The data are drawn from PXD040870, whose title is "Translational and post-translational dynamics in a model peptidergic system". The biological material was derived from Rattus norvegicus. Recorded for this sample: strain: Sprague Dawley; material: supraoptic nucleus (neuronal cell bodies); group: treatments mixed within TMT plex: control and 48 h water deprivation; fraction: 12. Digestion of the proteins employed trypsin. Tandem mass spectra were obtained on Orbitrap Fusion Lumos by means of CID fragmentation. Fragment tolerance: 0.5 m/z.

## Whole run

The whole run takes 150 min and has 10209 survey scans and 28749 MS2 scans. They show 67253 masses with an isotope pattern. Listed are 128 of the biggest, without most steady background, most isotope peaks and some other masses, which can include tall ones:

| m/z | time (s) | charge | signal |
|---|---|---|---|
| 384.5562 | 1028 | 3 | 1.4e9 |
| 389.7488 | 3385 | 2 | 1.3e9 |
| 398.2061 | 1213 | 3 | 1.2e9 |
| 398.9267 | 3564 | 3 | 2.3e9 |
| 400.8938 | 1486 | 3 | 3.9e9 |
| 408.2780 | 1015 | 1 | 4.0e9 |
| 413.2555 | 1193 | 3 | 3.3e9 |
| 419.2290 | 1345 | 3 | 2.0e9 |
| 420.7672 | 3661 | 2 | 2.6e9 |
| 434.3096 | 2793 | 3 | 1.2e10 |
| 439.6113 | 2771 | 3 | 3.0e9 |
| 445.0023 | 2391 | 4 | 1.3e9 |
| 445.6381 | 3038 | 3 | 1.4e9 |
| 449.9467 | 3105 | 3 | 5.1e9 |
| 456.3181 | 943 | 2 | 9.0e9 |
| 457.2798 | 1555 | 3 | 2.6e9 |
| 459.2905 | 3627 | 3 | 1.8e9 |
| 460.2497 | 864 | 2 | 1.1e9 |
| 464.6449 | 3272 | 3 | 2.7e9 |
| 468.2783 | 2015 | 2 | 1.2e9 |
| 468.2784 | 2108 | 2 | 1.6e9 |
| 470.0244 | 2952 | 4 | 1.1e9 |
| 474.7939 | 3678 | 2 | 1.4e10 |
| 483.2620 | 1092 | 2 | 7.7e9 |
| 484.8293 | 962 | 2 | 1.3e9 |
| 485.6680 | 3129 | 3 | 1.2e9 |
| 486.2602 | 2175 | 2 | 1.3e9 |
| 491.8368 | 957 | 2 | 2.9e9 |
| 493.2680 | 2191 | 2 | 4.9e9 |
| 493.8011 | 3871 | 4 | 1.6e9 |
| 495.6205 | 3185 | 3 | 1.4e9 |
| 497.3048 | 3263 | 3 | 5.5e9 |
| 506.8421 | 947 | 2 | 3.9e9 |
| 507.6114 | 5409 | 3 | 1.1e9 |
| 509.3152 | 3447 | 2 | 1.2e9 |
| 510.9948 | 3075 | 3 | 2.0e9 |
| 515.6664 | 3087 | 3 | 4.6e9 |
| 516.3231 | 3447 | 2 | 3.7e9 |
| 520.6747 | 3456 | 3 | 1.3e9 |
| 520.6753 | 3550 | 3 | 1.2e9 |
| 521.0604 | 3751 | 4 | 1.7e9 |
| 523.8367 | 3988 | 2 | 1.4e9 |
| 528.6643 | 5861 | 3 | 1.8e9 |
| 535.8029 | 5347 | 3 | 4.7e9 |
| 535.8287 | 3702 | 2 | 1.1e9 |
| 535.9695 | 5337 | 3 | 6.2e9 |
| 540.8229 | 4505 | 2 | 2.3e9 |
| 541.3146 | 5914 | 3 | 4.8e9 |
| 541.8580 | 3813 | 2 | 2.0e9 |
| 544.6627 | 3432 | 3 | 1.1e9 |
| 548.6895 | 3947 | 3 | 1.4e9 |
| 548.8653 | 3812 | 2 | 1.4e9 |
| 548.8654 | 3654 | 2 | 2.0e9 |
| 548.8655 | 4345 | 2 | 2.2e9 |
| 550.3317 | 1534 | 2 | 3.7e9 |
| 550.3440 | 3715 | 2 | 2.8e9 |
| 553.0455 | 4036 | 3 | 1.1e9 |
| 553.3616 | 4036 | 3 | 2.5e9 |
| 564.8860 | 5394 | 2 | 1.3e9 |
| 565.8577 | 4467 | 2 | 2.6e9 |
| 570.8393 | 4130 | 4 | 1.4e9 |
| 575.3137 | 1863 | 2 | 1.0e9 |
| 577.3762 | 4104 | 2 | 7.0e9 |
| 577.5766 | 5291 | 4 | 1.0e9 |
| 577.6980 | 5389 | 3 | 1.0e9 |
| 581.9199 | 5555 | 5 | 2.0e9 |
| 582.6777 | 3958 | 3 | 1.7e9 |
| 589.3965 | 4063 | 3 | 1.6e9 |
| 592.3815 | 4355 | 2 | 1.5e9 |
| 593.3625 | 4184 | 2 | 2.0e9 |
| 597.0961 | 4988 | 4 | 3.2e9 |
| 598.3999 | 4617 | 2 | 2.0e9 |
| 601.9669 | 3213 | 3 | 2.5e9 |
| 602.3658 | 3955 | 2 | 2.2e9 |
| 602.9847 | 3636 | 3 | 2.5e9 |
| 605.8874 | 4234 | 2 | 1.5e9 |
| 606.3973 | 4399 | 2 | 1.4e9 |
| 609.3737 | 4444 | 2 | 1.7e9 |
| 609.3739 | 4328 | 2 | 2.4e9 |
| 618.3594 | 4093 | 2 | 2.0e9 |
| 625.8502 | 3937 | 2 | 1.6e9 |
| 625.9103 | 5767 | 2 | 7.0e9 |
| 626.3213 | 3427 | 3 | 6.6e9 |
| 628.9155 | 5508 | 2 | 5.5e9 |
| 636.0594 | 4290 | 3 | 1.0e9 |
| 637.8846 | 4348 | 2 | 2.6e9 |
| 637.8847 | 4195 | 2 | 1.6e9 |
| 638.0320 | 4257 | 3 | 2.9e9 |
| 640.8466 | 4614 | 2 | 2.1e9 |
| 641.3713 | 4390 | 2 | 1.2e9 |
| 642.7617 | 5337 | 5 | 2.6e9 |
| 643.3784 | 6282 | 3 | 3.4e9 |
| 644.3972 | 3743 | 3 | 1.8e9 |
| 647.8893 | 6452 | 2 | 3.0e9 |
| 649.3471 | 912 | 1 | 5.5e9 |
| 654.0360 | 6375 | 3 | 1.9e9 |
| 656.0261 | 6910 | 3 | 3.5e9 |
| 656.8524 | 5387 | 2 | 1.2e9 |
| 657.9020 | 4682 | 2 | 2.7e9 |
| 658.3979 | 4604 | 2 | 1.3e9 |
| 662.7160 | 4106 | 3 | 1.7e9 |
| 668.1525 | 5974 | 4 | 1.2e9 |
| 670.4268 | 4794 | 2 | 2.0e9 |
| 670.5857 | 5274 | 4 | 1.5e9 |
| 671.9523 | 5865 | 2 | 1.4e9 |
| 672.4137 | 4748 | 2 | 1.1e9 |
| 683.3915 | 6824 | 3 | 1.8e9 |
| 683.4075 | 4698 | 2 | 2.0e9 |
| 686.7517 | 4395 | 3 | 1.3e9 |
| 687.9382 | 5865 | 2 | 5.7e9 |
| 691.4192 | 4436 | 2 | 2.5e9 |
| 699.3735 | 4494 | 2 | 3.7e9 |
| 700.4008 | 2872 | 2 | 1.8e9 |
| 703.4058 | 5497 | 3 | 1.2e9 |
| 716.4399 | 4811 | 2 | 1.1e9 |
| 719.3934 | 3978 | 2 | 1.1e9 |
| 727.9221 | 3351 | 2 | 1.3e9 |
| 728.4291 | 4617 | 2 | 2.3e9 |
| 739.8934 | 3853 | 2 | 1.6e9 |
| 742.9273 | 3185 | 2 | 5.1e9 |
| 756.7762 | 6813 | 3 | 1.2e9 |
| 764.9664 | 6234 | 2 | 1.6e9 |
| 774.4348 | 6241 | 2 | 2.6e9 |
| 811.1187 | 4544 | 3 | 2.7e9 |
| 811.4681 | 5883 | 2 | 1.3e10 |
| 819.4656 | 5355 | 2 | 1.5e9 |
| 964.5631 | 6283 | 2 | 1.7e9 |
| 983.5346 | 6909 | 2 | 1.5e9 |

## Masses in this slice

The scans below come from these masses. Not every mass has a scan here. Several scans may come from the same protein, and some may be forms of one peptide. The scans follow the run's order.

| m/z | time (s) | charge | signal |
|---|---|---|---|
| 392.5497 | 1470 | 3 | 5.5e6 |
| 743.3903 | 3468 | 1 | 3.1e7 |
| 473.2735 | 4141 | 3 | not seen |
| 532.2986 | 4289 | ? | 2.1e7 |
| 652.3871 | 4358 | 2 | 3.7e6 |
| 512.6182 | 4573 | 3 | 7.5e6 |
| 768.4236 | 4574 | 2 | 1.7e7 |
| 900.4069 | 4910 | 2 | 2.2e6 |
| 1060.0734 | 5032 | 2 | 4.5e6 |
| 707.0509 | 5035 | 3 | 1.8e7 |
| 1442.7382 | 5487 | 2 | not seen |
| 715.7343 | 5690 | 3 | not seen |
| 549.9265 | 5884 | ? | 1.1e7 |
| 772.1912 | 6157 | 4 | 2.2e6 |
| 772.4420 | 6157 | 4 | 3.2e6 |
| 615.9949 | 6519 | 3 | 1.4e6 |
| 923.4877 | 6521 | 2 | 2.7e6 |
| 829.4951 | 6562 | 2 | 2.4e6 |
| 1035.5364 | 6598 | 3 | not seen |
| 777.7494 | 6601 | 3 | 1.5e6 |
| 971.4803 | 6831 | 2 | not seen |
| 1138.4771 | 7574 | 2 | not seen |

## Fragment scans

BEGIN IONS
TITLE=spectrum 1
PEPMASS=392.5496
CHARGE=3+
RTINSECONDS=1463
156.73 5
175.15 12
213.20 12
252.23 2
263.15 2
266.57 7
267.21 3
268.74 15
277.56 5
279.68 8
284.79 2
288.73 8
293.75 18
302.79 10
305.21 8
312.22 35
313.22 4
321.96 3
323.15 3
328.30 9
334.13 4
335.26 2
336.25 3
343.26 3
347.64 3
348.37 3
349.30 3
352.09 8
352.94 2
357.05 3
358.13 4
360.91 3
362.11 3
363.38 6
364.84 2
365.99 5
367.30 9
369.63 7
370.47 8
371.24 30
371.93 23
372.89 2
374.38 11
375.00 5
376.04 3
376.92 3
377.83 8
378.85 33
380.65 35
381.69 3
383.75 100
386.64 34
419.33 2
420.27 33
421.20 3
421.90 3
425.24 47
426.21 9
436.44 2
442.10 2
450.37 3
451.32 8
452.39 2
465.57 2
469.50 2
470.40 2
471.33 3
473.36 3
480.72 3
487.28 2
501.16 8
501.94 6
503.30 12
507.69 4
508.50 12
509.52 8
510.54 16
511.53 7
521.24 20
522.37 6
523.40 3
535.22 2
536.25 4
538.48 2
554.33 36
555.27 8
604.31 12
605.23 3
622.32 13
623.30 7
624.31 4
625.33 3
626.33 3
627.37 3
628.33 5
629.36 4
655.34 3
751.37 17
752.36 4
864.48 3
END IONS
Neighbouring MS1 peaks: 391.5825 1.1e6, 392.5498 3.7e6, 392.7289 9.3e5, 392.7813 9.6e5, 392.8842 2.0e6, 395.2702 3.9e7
Best candidate: (+304.21)-DTTELHR (confidence 0.99)
Interpreted peaks:
175.15: y1
312.22: y2
425.24: y3
554.33: y4
655.34: y5
328.30: y5^2
378.85: y6^2
420.27: b1
521.24: b2
622.32: b3
751.37: b4
864.48: b5
268.74: y4-H2O^2
503.30: b2-H2O
604.31: b3-H2O
367.30: b4-H2O^2
213.20: y3^2 or y5-H2O^3
386.64: prec-H2O^3
421.20: b1+i
426.21: y3+i
522.37: b2+i
555.27: y4+i
605.23: b3-H2O+i
752.36: b4+i

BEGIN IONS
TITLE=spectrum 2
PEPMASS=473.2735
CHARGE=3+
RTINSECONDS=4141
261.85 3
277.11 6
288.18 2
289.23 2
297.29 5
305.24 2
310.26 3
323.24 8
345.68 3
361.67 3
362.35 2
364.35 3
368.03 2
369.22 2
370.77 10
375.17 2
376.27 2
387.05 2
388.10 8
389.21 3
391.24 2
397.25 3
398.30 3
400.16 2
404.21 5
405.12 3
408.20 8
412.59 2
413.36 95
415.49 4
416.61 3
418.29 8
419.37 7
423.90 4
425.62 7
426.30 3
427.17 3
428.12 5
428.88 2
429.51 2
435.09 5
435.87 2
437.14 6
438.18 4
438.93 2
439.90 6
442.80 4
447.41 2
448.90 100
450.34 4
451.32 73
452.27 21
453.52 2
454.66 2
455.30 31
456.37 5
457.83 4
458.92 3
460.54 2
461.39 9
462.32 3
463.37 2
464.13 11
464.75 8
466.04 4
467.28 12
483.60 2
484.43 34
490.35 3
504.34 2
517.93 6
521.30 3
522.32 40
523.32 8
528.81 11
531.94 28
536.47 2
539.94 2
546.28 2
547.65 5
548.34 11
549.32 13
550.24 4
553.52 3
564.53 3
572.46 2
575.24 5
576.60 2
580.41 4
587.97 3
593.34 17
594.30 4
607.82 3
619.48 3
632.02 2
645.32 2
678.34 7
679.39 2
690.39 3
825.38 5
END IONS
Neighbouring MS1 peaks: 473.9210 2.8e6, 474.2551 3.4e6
Best candidate: (+304.21)-IMEM(+15.99)AAK(+304.21) (confidence 0.99)
Interpreted peaks:
451.32: y1
522.32: y2
593.34: y3
370.77: y4^2
418.29: b1
549.32: b2
678.34: b3
825.38: b4
413.36: b4^2
448.90: b5^2
484.43: b6^2
521.30: a2
467.28: prec-H2O^3
452.27: y1+i
523.32: y2+i
550.24: b2+i
594.30: y3+i
679.39: b3+i

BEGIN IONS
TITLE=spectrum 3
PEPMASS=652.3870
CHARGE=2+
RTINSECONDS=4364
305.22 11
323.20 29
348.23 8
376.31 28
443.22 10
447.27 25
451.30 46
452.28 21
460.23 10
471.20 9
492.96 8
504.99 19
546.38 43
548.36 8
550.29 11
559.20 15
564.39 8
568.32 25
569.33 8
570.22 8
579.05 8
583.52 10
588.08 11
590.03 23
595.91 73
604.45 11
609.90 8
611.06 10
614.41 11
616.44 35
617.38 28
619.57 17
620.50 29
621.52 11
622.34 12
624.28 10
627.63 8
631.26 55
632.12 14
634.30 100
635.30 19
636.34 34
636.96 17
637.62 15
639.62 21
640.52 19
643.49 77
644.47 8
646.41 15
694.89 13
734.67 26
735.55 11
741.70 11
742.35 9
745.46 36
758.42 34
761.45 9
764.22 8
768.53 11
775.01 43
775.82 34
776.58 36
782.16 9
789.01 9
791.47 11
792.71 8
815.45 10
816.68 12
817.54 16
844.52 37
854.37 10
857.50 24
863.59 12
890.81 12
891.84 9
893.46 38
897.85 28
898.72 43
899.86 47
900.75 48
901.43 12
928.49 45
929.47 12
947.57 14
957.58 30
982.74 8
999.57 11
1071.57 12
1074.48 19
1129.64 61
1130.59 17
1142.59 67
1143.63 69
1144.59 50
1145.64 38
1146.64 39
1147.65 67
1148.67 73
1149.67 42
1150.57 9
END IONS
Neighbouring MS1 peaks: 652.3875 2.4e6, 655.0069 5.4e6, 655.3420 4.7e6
Best candidate: (+304.21)-AAVAQVIGDR (confidence 0.99)
Interpreted peaks:
460.23: y4
559.20: y5
758.42: y7
857.50: y8
928.49: y9
376.31: b1
447.27: b2
546.38: b3
617.38: b4
745.46: b5
844.52: b6
957.58: b7
1129.64: b9
443.22: y4-NH3
348.23: a1
643.49: prec-H2O^2
929.47: y9+i
1130.59: b9+i

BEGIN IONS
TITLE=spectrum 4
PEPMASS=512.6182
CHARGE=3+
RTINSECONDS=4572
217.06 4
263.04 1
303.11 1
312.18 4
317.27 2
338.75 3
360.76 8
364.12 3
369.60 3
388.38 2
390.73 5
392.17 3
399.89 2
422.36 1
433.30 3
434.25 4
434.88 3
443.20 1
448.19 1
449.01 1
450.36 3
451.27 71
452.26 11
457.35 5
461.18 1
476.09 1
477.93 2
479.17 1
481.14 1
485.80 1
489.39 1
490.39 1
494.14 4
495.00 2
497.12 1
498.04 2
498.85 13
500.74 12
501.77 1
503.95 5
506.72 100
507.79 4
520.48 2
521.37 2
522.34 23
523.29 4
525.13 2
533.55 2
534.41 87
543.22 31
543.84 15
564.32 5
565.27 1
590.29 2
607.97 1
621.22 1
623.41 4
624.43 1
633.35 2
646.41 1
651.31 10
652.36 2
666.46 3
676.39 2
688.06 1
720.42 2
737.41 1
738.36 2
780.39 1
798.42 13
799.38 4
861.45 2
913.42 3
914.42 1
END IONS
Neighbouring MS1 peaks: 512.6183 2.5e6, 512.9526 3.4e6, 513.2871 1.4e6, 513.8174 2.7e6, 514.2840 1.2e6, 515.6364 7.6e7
Best candidate: (+304.21)-QMSFDTAK(+304.21) (confidence 0.99)
Interpreted peaks:
451.27: y1
522.34: y2
312.18: y3^2
564.32: b2
651.31: b3
798.42: b4
913.42: b5
457.35: b5^2
543.22: b7^2
720.42: y4-H2O
360.76: y4-H2O^2
633.35: b3-H2O
390.73: b4-H2O^2
498.85: b6-H2O^2
534.41: b7-H2O^2
506.72: prec-H2O^3
452.26: y1+i
523.29: y2+i
565.27: b2+i
652.36: b3+i
799.38: b4+i
914.42: b5+i

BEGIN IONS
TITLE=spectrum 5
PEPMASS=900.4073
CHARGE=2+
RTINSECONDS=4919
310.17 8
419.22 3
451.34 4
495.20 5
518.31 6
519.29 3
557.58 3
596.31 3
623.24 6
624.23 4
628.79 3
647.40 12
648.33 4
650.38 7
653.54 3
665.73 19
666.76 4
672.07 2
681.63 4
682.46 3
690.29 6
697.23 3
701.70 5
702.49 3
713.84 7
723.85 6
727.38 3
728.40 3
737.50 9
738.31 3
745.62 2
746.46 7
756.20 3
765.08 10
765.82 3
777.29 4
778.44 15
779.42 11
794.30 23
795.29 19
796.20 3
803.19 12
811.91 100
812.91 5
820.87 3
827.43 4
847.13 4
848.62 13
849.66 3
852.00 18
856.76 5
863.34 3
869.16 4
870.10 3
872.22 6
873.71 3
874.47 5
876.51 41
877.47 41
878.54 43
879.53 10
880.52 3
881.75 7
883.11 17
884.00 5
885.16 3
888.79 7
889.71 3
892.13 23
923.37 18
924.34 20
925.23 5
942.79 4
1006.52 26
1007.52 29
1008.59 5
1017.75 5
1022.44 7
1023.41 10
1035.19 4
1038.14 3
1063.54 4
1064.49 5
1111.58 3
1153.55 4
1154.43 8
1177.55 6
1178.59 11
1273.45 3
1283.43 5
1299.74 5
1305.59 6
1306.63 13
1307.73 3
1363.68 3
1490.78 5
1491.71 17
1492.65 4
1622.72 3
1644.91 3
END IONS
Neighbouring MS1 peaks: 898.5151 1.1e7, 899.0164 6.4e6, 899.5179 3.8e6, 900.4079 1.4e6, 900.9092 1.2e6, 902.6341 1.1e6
Best candidate: no reliable match

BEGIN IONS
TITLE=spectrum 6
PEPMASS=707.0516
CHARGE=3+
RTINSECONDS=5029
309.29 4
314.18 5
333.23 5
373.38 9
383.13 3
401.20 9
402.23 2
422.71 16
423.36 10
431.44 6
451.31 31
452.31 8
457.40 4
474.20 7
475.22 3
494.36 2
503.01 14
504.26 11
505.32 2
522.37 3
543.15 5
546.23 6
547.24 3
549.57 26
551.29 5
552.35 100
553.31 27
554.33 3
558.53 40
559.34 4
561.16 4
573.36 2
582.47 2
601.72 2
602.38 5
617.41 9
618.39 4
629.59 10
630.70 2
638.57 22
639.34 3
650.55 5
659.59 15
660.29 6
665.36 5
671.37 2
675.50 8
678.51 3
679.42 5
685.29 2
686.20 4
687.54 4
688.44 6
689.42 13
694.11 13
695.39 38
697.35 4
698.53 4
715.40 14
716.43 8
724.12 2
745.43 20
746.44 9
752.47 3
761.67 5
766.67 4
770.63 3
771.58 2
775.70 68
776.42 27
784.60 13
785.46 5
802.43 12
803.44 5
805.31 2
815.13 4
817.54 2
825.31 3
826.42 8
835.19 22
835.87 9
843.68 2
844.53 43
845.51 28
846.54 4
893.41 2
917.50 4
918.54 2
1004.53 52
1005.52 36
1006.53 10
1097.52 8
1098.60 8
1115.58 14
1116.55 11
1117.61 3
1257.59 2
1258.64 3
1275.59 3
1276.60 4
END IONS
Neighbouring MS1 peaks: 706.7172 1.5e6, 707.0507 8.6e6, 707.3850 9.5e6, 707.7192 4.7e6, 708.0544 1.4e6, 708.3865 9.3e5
Best candidate: (+304.21)-AGALQVC(+57.02)PTDSYTK(+304.21) (confidence 0.99)
Interpreted peaks:
451.31: y1
552.35: y2
715.40: y3
802.43: y4
917.50: y5
1115.58: y7
558.53: y7^2
1275.59: y8
638.57: y8^2
504.26: b3
617.41: b4
745.43: b5
373.38: b5^2
844.53: b6
422.71: b6^2
1004.53: b7
503.01: b7^2
551.29: b8^2
659.59: b10^2
784.60: b12^2
697.35: y3-H2O
694.11: b11-H2O^2
775.70: b12-H2O^2
835.19: b13^2 or y12-H2O^2
452.31: y1+i
505.32: b3+i
553.31: y2+i
618.39: b4+i
716.43: y3+i
746.44: b5+i
803.44: y4+i
845.51: b6+i
918.54: y5+i
1005.52: b7+i
1116.55: y7+i

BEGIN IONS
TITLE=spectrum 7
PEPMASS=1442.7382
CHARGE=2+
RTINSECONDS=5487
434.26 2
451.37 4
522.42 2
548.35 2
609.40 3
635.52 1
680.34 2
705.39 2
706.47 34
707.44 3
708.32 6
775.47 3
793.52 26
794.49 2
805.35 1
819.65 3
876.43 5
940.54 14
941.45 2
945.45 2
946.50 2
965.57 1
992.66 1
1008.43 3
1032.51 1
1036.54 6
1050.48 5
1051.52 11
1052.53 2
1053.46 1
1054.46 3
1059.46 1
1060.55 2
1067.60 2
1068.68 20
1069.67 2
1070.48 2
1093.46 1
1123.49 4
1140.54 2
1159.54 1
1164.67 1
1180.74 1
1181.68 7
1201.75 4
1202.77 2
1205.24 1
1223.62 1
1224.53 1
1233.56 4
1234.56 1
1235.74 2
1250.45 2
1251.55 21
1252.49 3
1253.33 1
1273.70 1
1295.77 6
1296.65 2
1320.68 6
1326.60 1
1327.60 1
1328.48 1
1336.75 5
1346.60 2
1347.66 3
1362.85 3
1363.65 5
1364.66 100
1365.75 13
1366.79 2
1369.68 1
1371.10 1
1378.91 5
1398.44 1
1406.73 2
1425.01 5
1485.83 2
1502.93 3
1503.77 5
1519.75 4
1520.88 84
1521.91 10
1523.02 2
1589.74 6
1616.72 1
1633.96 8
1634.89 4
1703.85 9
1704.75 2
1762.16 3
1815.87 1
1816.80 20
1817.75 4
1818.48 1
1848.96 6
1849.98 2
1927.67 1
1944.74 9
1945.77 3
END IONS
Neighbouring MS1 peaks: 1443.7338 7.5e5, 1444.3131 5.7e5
Best candidate: (+304.21)-ENC(+57.02)PAC(+57.02)SQLPQNIQFSPSAK(+304.21) (confidence 0.99)
Interpreted peaks:
451.37: y1
522.42: y2
609.40: y3
706.47: y4
793.52: y5
940.54: y6
1068.68: y7
1181.68: y8
1295.77: y9
1520.88: y11
1633.96: y12
1848.96: y14
434.26: b1
708.32: b3
876.43: b5
1036.54: b6
1123.49: b7
1251.55: b8
1364.66: b9
1589.74: b11
1703.85: b12
1816.80: b13
1944.74: b14
775.47: y5-H2O
1051.52: y7-NH3
1502.93: y11-H2O
1503.77: y11-NH3
1233.56: b8-H2O
1347.66: b9-NH3
1008.43: a6
1336.75: a9
707.44: y4+i
794.49: y5+i
941.45: y6+i
1052.53: y7-NH3+i
1069.67: y7+i
1252.49: b8+i
1296.65: y9+i
1365.75: b9+i
1521.91: y11+i
1634.89: y12+i
1704.75: b12+i
1817.75: b13+i
1849.98: y14+i
1945.77: b14+i

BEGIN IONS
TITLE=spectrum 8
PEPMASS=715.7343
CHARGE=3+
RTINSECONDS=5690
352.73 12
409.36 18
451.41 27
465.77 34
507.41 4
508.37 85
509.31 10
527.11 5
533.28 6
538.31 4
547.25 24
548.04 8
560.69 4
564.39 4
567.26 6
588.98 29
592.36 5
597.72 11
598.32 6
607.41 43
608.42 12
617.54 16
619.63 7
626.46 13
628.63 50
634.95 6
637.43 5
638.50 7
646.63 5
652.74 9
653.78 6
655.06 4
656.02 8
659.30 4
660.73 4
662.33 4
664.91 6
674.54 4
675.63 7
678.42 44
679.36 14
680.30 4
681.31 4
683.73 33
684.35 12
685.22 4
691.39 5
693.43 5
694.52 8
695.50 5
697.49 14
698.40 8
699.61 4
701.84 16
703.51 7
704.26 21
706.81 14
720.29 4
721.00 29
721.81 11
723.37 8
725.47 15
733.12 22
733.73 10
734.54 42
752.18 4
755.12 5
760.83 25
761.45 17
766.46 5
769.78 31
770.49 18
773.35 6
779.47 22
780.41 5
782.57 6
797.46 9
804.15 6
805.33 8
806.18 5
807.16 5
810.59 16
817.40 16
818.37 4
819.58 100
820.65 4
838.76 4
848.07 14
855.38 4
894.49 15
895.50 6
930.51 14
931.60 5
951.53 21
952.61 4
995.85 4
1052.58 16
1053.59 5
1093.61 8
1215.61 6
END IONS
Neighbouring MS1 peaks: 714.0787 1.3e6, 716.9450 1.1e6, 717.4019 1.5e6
Best candidate: (+304.21)-FDHILYTGN(+0.98)TAVGK(+304.21) (confidence 0.98)
Interpreted peaks:
451.41: y1
508.37: y2
607.41: y3
678.42: y4
779.47: y5
894.49: y6
951.53: y7
1052.58: y8
1215.61: y9
664.91: y10^2
567.26: b2
704.26: b3
352.73: b3^2
817.40: b4
409.36: b4^2
930.51: b5
465.77: b5^2
1093.61: b6
547.25: b6^2
597.72: b7^2
626.46: b8^2
683.73: b9^2
734.54: b10^2
769.78: b11^2
819.58: b12^2
848.07: b13^2
656.02: y10-H2O^2
588.98: b7-H2O^2
617.54: b8-H2O^2
725.47: b10-H2O^2
760.83: b11-H2O^2
810.59: b12-H2O^2
509.31: y2+i
679.36: y4+i
780.41: y5+i
818.37: b4+i
895.50: y6+i
931.60: b5+i
952.61: y7+i
1053.59: y8+i

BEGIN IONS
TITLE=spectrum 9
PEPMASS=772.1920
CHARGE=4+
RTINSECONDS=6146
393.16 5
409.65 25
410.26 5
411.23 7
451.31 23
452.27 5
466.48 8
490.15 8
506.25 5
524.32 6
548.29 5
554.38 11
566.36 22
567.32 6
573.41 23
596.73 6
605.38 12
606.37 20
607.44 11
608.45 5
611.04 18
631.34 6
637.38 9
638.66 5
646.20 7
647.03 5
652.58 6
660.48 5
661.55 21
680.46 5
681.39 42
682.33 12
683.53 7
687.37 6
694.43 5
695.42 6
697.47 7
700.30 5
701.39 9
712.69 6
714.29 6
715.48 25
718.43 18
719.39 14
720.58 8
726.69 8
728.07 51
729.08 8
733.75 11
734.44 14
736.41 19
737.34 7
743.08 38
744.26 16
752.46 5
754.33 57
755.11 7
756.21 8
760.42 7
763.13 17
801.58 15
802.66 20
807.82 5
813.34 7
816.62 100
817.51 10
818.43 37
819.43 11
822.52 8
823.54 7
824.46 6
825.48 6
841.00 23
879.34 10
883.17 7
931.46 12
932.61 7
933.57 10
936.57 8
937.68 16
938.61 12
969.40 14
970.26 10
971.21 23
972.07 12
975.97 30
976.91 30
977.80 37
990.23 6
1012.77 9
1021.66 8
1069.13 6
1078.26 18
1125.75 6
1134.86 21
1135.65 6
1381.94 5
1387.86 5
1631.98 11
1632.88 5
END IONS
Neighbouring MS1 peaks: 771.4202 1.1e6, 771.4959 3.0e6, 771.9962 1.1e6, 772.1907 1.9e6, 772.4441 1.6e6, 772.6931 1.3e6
Best candidate: (+304.21)-LK(+304.21)EQLTYFPPDTLLHDDK(+304.21) (confidence 0.99)
Interpreted peaks:
451.31: y1
566.36: y2
681.39: y3
818.43: y4
409.65: y4^2
931.46: y5
573.41: y7^2
728.07: y10^2
801.58: y11^2
883.17: y12^2
933.57: y13^2
990.23: y14^2
554.38: b4^2
611.04: b5^2
661.55: b6^2
743.08: b7^2
1631.98: b8
816.62: b8^2
971.21: b11^2
1021.66: b12^2
1078.26: b13^2
1134.86: b14^2
802.66: b15^3
841.00: b16^3
879.34: b17^3
548.29: y2-H2O
1012.77: b12-H2O^2
822.52: a2
452.27: y1+i
567.32: y2+i
682.33: y3+i
819.43: y4+i
932.61: y5+i
1632.88: b8+i

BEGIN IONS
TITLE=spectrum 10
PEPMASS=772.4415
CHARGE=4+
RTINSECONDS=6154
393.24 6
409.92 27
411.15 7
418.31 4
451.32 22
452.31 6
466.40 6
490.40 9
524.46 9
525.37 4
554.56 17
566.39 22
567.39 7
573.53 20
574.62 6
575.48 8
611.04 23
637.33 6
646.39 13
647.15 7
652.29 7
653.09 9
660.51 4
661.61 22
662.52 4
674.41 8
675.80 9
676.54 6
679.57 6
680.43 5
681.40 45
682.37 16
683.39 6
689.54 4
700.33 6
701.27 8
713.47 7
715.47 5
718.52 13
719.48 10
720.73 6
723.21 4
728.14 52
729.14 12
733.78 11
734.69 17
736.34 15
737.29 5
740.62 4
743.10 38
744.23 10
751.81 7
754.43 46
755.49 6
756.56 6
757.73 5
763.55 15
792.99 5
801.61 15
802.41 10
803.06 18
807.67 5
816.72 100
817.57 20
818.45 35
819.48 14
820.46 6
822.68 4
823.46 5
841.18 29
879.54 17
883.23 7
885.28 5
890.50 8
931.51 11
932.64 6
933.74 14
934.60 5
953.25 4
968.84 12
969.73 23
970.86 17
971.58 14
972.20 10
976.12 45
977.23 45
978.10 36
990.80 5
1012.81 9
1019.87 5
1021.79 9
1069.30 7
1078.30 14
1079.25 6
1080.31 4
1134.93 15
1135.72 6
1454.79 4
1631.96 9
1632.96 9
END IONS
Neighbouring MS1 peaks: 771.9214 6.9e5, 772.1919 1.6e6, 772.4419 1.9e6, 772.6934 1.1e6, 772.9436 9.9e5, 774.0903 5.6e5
Best candidate: (+304.21)-LK(+304.21)EQLTYFPPDTLLHDDK(+304.21) isolated at M+1 (confidence 0.99)
Interpreted peaks:
451.32: y1
566.39: y2
681.40: y3
818.45: y4
409.92: y4^2
931.51: y5
466.40: y5^2
573.53: y7^2
679.57: y9^2
1454.79: y10
728.14: y10^2
801.61: y11^2
883.23: y12^2
933.74: y13^2
418.31: b1
490.40: b3^2
554.56: b4^2
611.04: b5^2
661.61: b6^2
743.10: b7^2
1631.96: b8
816.72: b8^2
1021.79: b12^2
1078.30: b13^2
1134.93: b14^2
841.18: b16^3
879.54: b17^3
1012.81: b12-H2O^2
822.68: a2
452.31: y1+i
567.39: y2+i
682.37: y3+i
819.48: y4+i
932.64: y5+i
1632.96: b8+i

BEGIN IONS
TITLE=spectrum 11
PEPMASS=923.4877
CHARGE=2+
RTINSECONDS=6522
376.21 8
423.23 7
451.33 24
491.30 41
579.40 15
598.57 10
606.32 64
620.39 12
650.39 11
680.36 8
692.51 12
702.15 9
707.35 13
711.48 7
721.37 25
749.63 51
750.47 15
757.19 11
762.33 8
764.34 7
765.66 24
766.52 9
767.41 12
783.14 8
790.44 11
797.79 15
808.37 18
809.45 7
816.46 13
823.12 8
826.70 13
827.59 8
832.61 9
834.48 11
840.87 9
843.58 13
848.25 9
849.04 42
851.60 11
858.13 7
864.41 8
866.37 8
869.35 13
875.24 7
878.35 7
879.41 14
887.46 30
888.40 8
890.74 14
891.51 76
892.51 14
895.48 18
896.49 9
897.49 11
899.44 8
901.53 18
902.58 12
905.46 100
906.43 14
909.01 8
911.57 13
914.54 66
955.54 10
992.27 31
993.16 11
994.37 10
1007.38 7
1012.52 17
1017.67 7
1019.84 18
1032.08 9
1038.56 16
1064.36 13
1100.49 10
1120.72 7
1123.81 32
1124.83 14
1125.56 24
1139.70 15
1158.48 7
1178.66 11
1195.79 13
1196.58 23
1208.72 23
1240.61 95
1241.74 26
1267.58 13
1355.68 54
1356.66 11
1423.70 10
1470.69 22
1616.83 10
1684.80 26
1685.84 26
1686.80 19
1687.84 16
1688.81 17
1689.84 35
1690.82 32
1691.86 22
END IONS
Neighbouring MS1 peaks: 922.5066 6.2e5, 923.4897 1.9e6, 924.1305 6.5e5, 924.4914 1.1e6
Best candidate: (+304.21)-AN(+0.98)DTTFGLAAGVFTR (confidence 0.99)
Interpreted peaks:
423.23: y3
579.40: y5
650.39: y6
721.37: y7
834.48: y8
891.51: y9
1038.56: y10
1139.70: y11
1240.61: y12
1355.68: y13
1470.69: y14
376.21: b1
491.30: b2
606.32: b3
707.35: b4
808.37: b5
955.54: b6
1012.52: b7
1125.56: b8
1196.58: b9
1267.58: b10
1423.70: b12
816.46: y8-H2O
790.44: b5-H2O
1178.66: b9-H2O
914.54: prec-H2O^2
809.45: b5+i
892.51: y9+i
1241.74: y12+i
1356.66: y13+i

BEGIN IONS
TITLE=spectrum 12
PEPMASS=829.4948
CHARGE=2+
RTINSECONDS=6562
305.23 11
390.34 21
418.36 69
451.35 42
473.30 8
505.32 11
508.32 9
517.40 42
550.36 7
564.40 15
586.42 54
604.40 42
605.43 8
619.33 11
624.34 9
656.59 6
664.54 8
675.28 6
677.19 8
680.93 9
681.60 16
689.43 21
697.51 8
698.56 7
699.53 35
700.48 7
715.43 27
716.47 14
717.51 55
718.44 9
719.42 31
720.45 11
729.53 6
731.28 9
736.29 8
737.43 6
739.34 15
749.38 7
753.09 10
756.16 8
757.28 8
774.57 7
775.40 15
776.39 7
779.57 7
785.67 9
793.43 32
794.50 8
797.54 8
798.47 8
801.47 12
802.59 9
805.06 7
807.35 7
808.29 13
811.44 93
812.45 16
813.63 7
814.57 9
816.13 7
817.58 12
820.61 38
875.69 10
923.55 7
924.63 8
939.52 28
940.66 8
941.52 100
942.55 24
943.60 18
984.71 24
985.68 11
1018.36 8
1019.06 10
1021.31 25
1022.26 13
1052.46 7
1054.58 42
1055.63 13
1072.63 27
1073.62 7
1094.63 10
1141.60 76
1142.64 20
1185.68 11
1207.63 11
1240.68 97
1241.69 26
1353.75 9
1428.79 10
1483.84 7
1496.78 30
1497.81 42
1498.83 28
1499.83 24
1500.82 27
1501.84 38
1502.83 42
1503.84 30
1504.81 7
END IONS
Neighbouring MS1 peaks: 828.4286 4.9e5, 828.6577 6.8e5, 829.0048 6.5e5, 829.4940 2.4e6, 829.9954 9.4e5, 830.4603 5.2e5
Best candidate: (+304.21)-LVSLPEEIGQLR (confidence 0.99)
Interpreted peaks:
473.30: y4
586.42: y5
715.43: y6
941.52: y8
1054.58: y9
1141.60: y10
1240.68: y11
418.36: b1
517.40: b2
604.40: b3
717.51: b4
814.57: b5
1072.63: b7
1185.68: b8
1483.84: b11
923.55: y8-H2O
924.63: y8-NH3
699.53: b4-H2O
1353.75: b10-NH3
390.34: a1
689.43: a4
820.61: prec-H2O^2
605.43: b3+i
716.47: y6+i
718.44: b4+i
942.55: y8+i
1055.63: y9+i
1073.62: b7+i
1142.64: y10+i
1241.69: y11+i

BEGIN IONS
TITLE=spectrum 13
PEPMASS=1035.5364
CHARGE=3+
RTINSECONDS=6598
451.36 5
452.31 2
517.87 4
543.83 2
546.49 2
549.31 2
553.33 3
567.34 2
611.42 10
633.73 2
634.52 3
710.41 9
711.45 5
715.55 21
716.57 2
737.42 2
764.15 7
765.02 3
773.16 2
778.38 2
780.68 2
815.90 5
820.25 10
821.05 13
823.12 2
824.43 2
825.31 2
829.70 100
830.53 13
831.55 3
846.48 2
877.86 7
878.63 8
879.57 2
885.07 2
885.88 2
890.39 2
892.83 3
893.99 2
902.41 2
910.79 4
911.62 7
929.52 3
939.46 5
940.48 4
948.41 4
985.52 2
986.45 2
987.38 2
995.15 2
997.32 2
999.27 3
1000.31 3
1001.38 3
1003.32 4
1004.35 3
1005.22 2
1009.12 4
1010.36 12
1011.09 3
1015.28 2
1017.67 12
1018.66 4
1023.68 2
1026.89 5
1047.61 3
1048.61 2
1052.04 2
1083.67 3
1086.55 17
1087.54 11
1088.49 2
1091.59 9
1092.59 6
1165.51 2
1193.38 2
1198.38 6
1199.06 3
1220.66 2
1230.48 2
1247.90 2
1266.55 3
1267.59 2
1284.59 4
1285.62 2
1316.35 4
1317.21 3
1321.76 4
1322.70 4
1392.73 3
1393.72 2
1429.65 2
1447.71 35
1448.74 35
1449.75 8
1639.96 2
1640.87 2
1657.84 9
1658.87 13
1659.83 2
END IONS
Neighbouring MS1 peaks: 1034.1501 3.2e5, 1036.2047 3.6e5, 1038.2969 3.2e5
Best candidate: (+304.21)-FTPSSDFPTYPPAATEGPNIVC(+57.02)K(+304.21) (confidence 0.99)
Interpreted peaks:
451.36: y1
611.42: y2
710.41: y3
517.87: y6^2
1091.59: y7
1220.66: y8
1321.76: y9
1392.73: y10
1657.84: y13
829.70: y13^2
1010.36: y16^2
1083.67: y17^2
553.33: b2
737.42: b4
824.43: b5
939.46: b6
1086.55: b7
1284.59: b9
1447.71: b10
1017.67: y6-NH3
711.45: y3+i
940.48: b6+i
1018.66: y6-NH3+i
1087.54: b7+i
1092.59: y7+i
1285.62: b9+i
1322.70: y9+i
1393.72: y10+i
1448.74: b10+i

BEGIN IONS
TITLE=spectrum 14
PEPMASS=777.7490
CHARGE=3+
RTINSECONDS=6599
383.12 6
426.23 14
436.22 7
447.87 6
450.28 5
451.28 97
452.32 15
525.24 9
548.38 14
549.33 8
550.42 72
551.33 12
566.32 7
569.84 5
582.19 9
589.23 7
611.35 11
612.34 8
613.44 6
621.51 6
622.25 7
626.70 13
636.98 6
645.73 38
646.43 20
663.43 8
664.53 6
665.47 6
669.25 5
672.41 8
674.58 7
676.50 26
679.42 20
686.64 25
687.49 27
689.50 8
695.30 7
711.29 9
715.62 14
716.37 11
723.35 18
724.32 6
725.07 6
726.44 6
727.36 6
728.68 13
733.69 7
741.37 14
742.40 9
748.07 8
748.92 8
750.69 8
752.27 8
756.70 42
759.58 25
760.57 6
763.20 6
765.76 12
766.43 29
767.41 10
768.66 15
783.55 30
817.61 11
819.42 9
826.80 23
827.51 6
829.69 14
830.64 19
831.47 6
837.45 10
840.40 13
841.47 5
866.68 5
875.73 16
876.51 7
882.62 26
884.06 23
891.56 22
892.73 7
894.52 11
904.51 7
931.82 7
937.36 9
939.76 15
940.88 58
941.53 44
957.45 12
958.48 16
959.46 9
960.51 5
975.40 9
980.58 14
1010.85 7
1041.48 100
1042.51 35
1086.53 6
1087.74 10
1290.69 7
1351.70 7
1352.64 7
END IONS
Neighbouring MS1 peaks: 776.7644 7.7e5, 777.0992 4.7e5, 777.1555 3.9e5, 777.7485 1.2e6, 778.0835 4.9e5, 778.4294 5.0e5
Best candidate: (+304.21)-MWSQGFPGGVDVSEVK(+304.21) (confidence 0.99)
Interpreted peaks:
451.28: y1
550.42: y2
679.42: y3
766.43: y4
980.58: y6
1290.69: y10
645.73: y10^2
748.07: y12^2
436.22: b1
622.25: b2
837.45: b4
894.52: b5
1041.48: b6
626.70: b9^2
1351.70: b10
676.50: b10^2
783.55: b12^2
826.80: b13^2
891.56: b14^2
940.88: b15^2
819.42: b4-H2O
882.62: b14-H2O^2
452.32: y1+i
551.33: y2+i
767.41: y4+i
1042.51: b6+i
1352.64: b10+i

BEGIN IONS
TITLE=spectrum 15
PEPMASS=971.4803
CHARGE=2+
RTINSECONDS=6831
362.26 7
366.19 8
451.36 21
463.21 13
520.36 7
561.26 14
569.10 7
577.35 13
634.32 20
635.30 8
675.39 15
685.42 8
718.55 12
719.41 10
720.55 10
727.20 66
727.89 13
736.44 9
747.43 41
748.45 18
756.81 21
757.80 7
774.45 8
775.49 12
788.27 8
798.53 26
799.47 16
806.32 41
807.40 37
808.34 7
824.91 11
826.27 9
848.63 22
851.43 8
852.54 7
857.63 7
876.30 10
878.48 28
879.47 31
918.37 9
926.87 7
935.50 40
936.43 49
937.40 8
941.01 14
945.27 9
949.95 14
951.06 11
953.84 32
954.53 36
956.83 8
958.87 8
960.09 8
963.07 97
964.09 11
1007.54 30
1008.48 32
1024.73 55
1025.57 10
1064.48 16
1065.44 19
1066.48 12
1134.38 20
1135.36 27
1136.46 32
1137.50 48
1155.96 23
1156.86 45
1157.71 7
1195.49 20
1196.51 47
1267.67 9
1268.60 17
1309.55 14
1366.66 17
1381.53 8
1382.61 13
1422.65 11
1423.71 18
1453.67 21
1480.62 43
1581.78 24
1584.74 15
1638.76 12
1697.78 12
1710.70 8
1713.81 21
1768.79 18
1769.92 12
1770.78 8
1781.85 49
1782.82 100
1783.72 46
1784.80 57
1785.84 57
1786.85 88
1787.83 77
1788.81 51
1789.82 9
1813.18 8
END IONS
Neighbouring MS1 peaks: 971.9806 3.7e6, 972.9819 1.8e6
Best candidate: (+304.21)-GTGGGLMEEMNAMLAR (confidence 0.99)
Interpreted peaks:
561.26: y5
675.39: y6
806.32: y7
935.50: y8
1064.48: y9
1195.49: y10
1422.65: y13
362.26: b1
463.21: b2
520.36: b3
577.35: b4
634.32: b5
747.43: b6
878.48: b7
1007.54: b8
1136.46: b9
1267.67: b10
1381.53: b11
788.27: y7-H2O
918.37: y8-NH3
635.30: b5+i
748.45: b6+i

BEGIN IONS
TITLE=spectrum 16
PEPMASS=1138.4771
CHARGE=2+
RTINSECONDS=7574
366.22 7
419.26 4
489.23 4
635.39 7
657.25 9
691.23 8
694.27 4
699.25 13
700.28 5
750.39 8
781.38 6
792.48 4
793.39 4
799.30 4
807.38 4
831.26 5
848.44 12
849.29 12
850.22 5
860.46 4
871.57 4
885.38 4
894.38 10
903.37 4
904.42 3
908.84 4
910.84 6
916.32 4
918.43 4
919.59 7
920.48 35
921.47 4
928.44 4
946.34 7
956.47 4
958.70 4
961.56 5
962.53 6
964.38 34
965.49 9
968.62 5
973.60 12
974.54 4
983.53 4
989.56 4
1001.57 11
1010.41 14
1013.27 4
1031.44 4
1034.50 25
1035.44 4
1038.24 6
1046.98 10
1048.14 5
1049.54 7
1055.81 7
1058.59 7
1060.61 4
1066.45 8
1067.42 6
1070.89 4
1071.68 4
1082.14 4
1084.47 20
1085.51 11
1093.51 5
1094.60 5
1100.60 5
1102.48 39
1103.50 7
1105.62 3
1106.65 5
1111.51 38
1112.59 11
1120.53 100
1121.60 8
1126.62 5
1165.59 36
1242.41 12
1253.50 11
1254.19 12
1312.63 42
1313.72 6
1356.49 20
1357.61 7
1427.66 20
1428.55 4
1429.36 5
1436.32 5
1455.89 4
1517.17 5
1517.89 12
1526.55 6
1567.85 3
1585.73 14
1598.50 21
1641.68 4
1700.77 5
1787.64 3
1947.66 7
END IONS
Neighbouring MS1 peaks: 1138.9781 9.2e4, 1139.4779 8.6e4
Best candidate: (+304.21)-NSEDGLNMFDGTDSC(+57.02)YF (confidence 0.99)
Interpreted peaks:
691.23: y5
849.29: y7
964.38: y8
1111.51: y9
1242.41: y10
1356.49: y11
1526.55: y13
1641.68: y14
419.26: b1
635.39: b3
750.39: b4
807.38: b5
920.48: b6
1034.50: b7
1165.59: b8
1312.63: b9
1427.66: b10
1585.73: b12
1700.77: b13
1787.64: b14
831.26: y7-H2O
946.34: y8-H2O
903.37: b6-NH3
1567.85: b12-H2O
850.22: y7+i
921.47: b6+i
965.49: y8+i
1035.44: b7+i
1112.59: y9+i
1313.72: b9+i
1357.61: y11+i
1428.55: b10+i

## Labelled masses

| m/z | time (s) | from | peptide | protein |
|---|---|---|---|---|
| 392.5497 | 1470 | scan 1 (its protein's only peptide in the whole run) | (+304.21)-DTTELHR | Fam110b (rests on one peptide) |
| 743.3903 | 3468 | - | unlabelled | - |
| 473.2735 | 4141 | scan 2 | (+304.21)-IMEM(+15.99)AAK(+304.21) | Aldh9a1 |
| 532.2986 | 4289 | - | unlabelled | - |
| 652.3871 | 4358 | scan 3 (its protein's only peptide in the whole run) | (+304.21)-AAVAQVIGDR | Naaa (rests on one peptide) |
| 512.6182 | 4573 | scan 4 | (+304.21)-QMSFDTAK(+304.21) | Vdac3 |
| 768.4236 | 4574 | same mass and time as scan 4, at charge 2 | (+304.21)-QMSFDTAK(+304.21) | Vdac3 |
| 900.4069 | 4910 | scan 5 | unlabelled | - |
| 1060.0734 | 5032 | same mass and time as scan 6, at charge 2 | (+304.21)-AGALQVC(+57.02)PTDSYTK(+304.21) | Tln2 |
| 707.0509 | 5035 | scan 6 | (+304.21)-AGALQVC(+57.02)PTDSYTK(+304.21) | Tln2 |
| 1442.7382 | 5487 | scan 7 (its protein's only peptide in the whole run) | (+304.21)-ENC(+57.02)PAC(+57.02)SQLPQNIQFSPSAK(+304.21) | Uba3 (rests on one peptide) |
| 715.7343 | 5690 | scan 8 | (+304.21)-FDHILYTGN(+0.98)TAVGK(+304.21) | Aldh3a2 |
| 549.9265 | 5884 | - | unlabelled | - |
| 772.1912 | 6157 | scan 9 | (+304.21)-LK(+304.21)EQLTYFPPDTLLHDDK(+304.21) | Ahi1 |
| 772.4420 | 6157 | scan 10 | (+304.21)-LK(+304.21)EQLTYFPPDTLLHDDK(+304.21) isolated at M+1 | Ahi1 |
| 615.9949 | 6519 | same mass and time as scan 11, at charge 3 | (+304.21)-AN(+0.98)DTTFGLAAGVFTR | Aldh9a1 |
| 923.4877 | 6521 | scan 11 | (+304.21)-AN(+0.98)DTTFGLAAGVFTR | Aldh9a1 |
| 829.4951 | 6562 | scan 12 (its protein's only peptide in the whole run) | (+304.21)-LVSLPEEIGQLR | Lrch3 (rests on one peptide) |
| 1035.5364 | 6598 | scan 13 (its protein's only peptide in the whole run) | (+304.21)-FTPSSDFPTYPPAATEGPNIVC(+57.02)K(+304.21) | Rnf34 (rests on one peptide) |
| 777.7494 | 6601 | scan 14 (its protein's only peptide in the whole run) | (+304.21)-MWSQGFPGGVDVSEVK(+304.21) | Tom1l1 (rests on one peptide) |
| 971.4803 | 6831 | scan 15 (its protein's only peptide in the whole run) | (+304.21)-GTGGGLMEEMNAMLAR | Vasp (rests on one peptide) |
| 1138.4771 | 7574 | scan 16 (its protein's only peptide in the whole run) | (+304.21)-NSEDGLNMFDGTDSC(+57.02)YF | Gbe1 (rests on one peptide) |

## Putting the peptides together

- Scans 2 and 11: 2 peptides of 4-trimethylaminobutyraldehyde dehydrogenase (Aldh9a1, A0A0G2JSI1). These scans cover residues 264-270 and 436-450 of its 521 residues.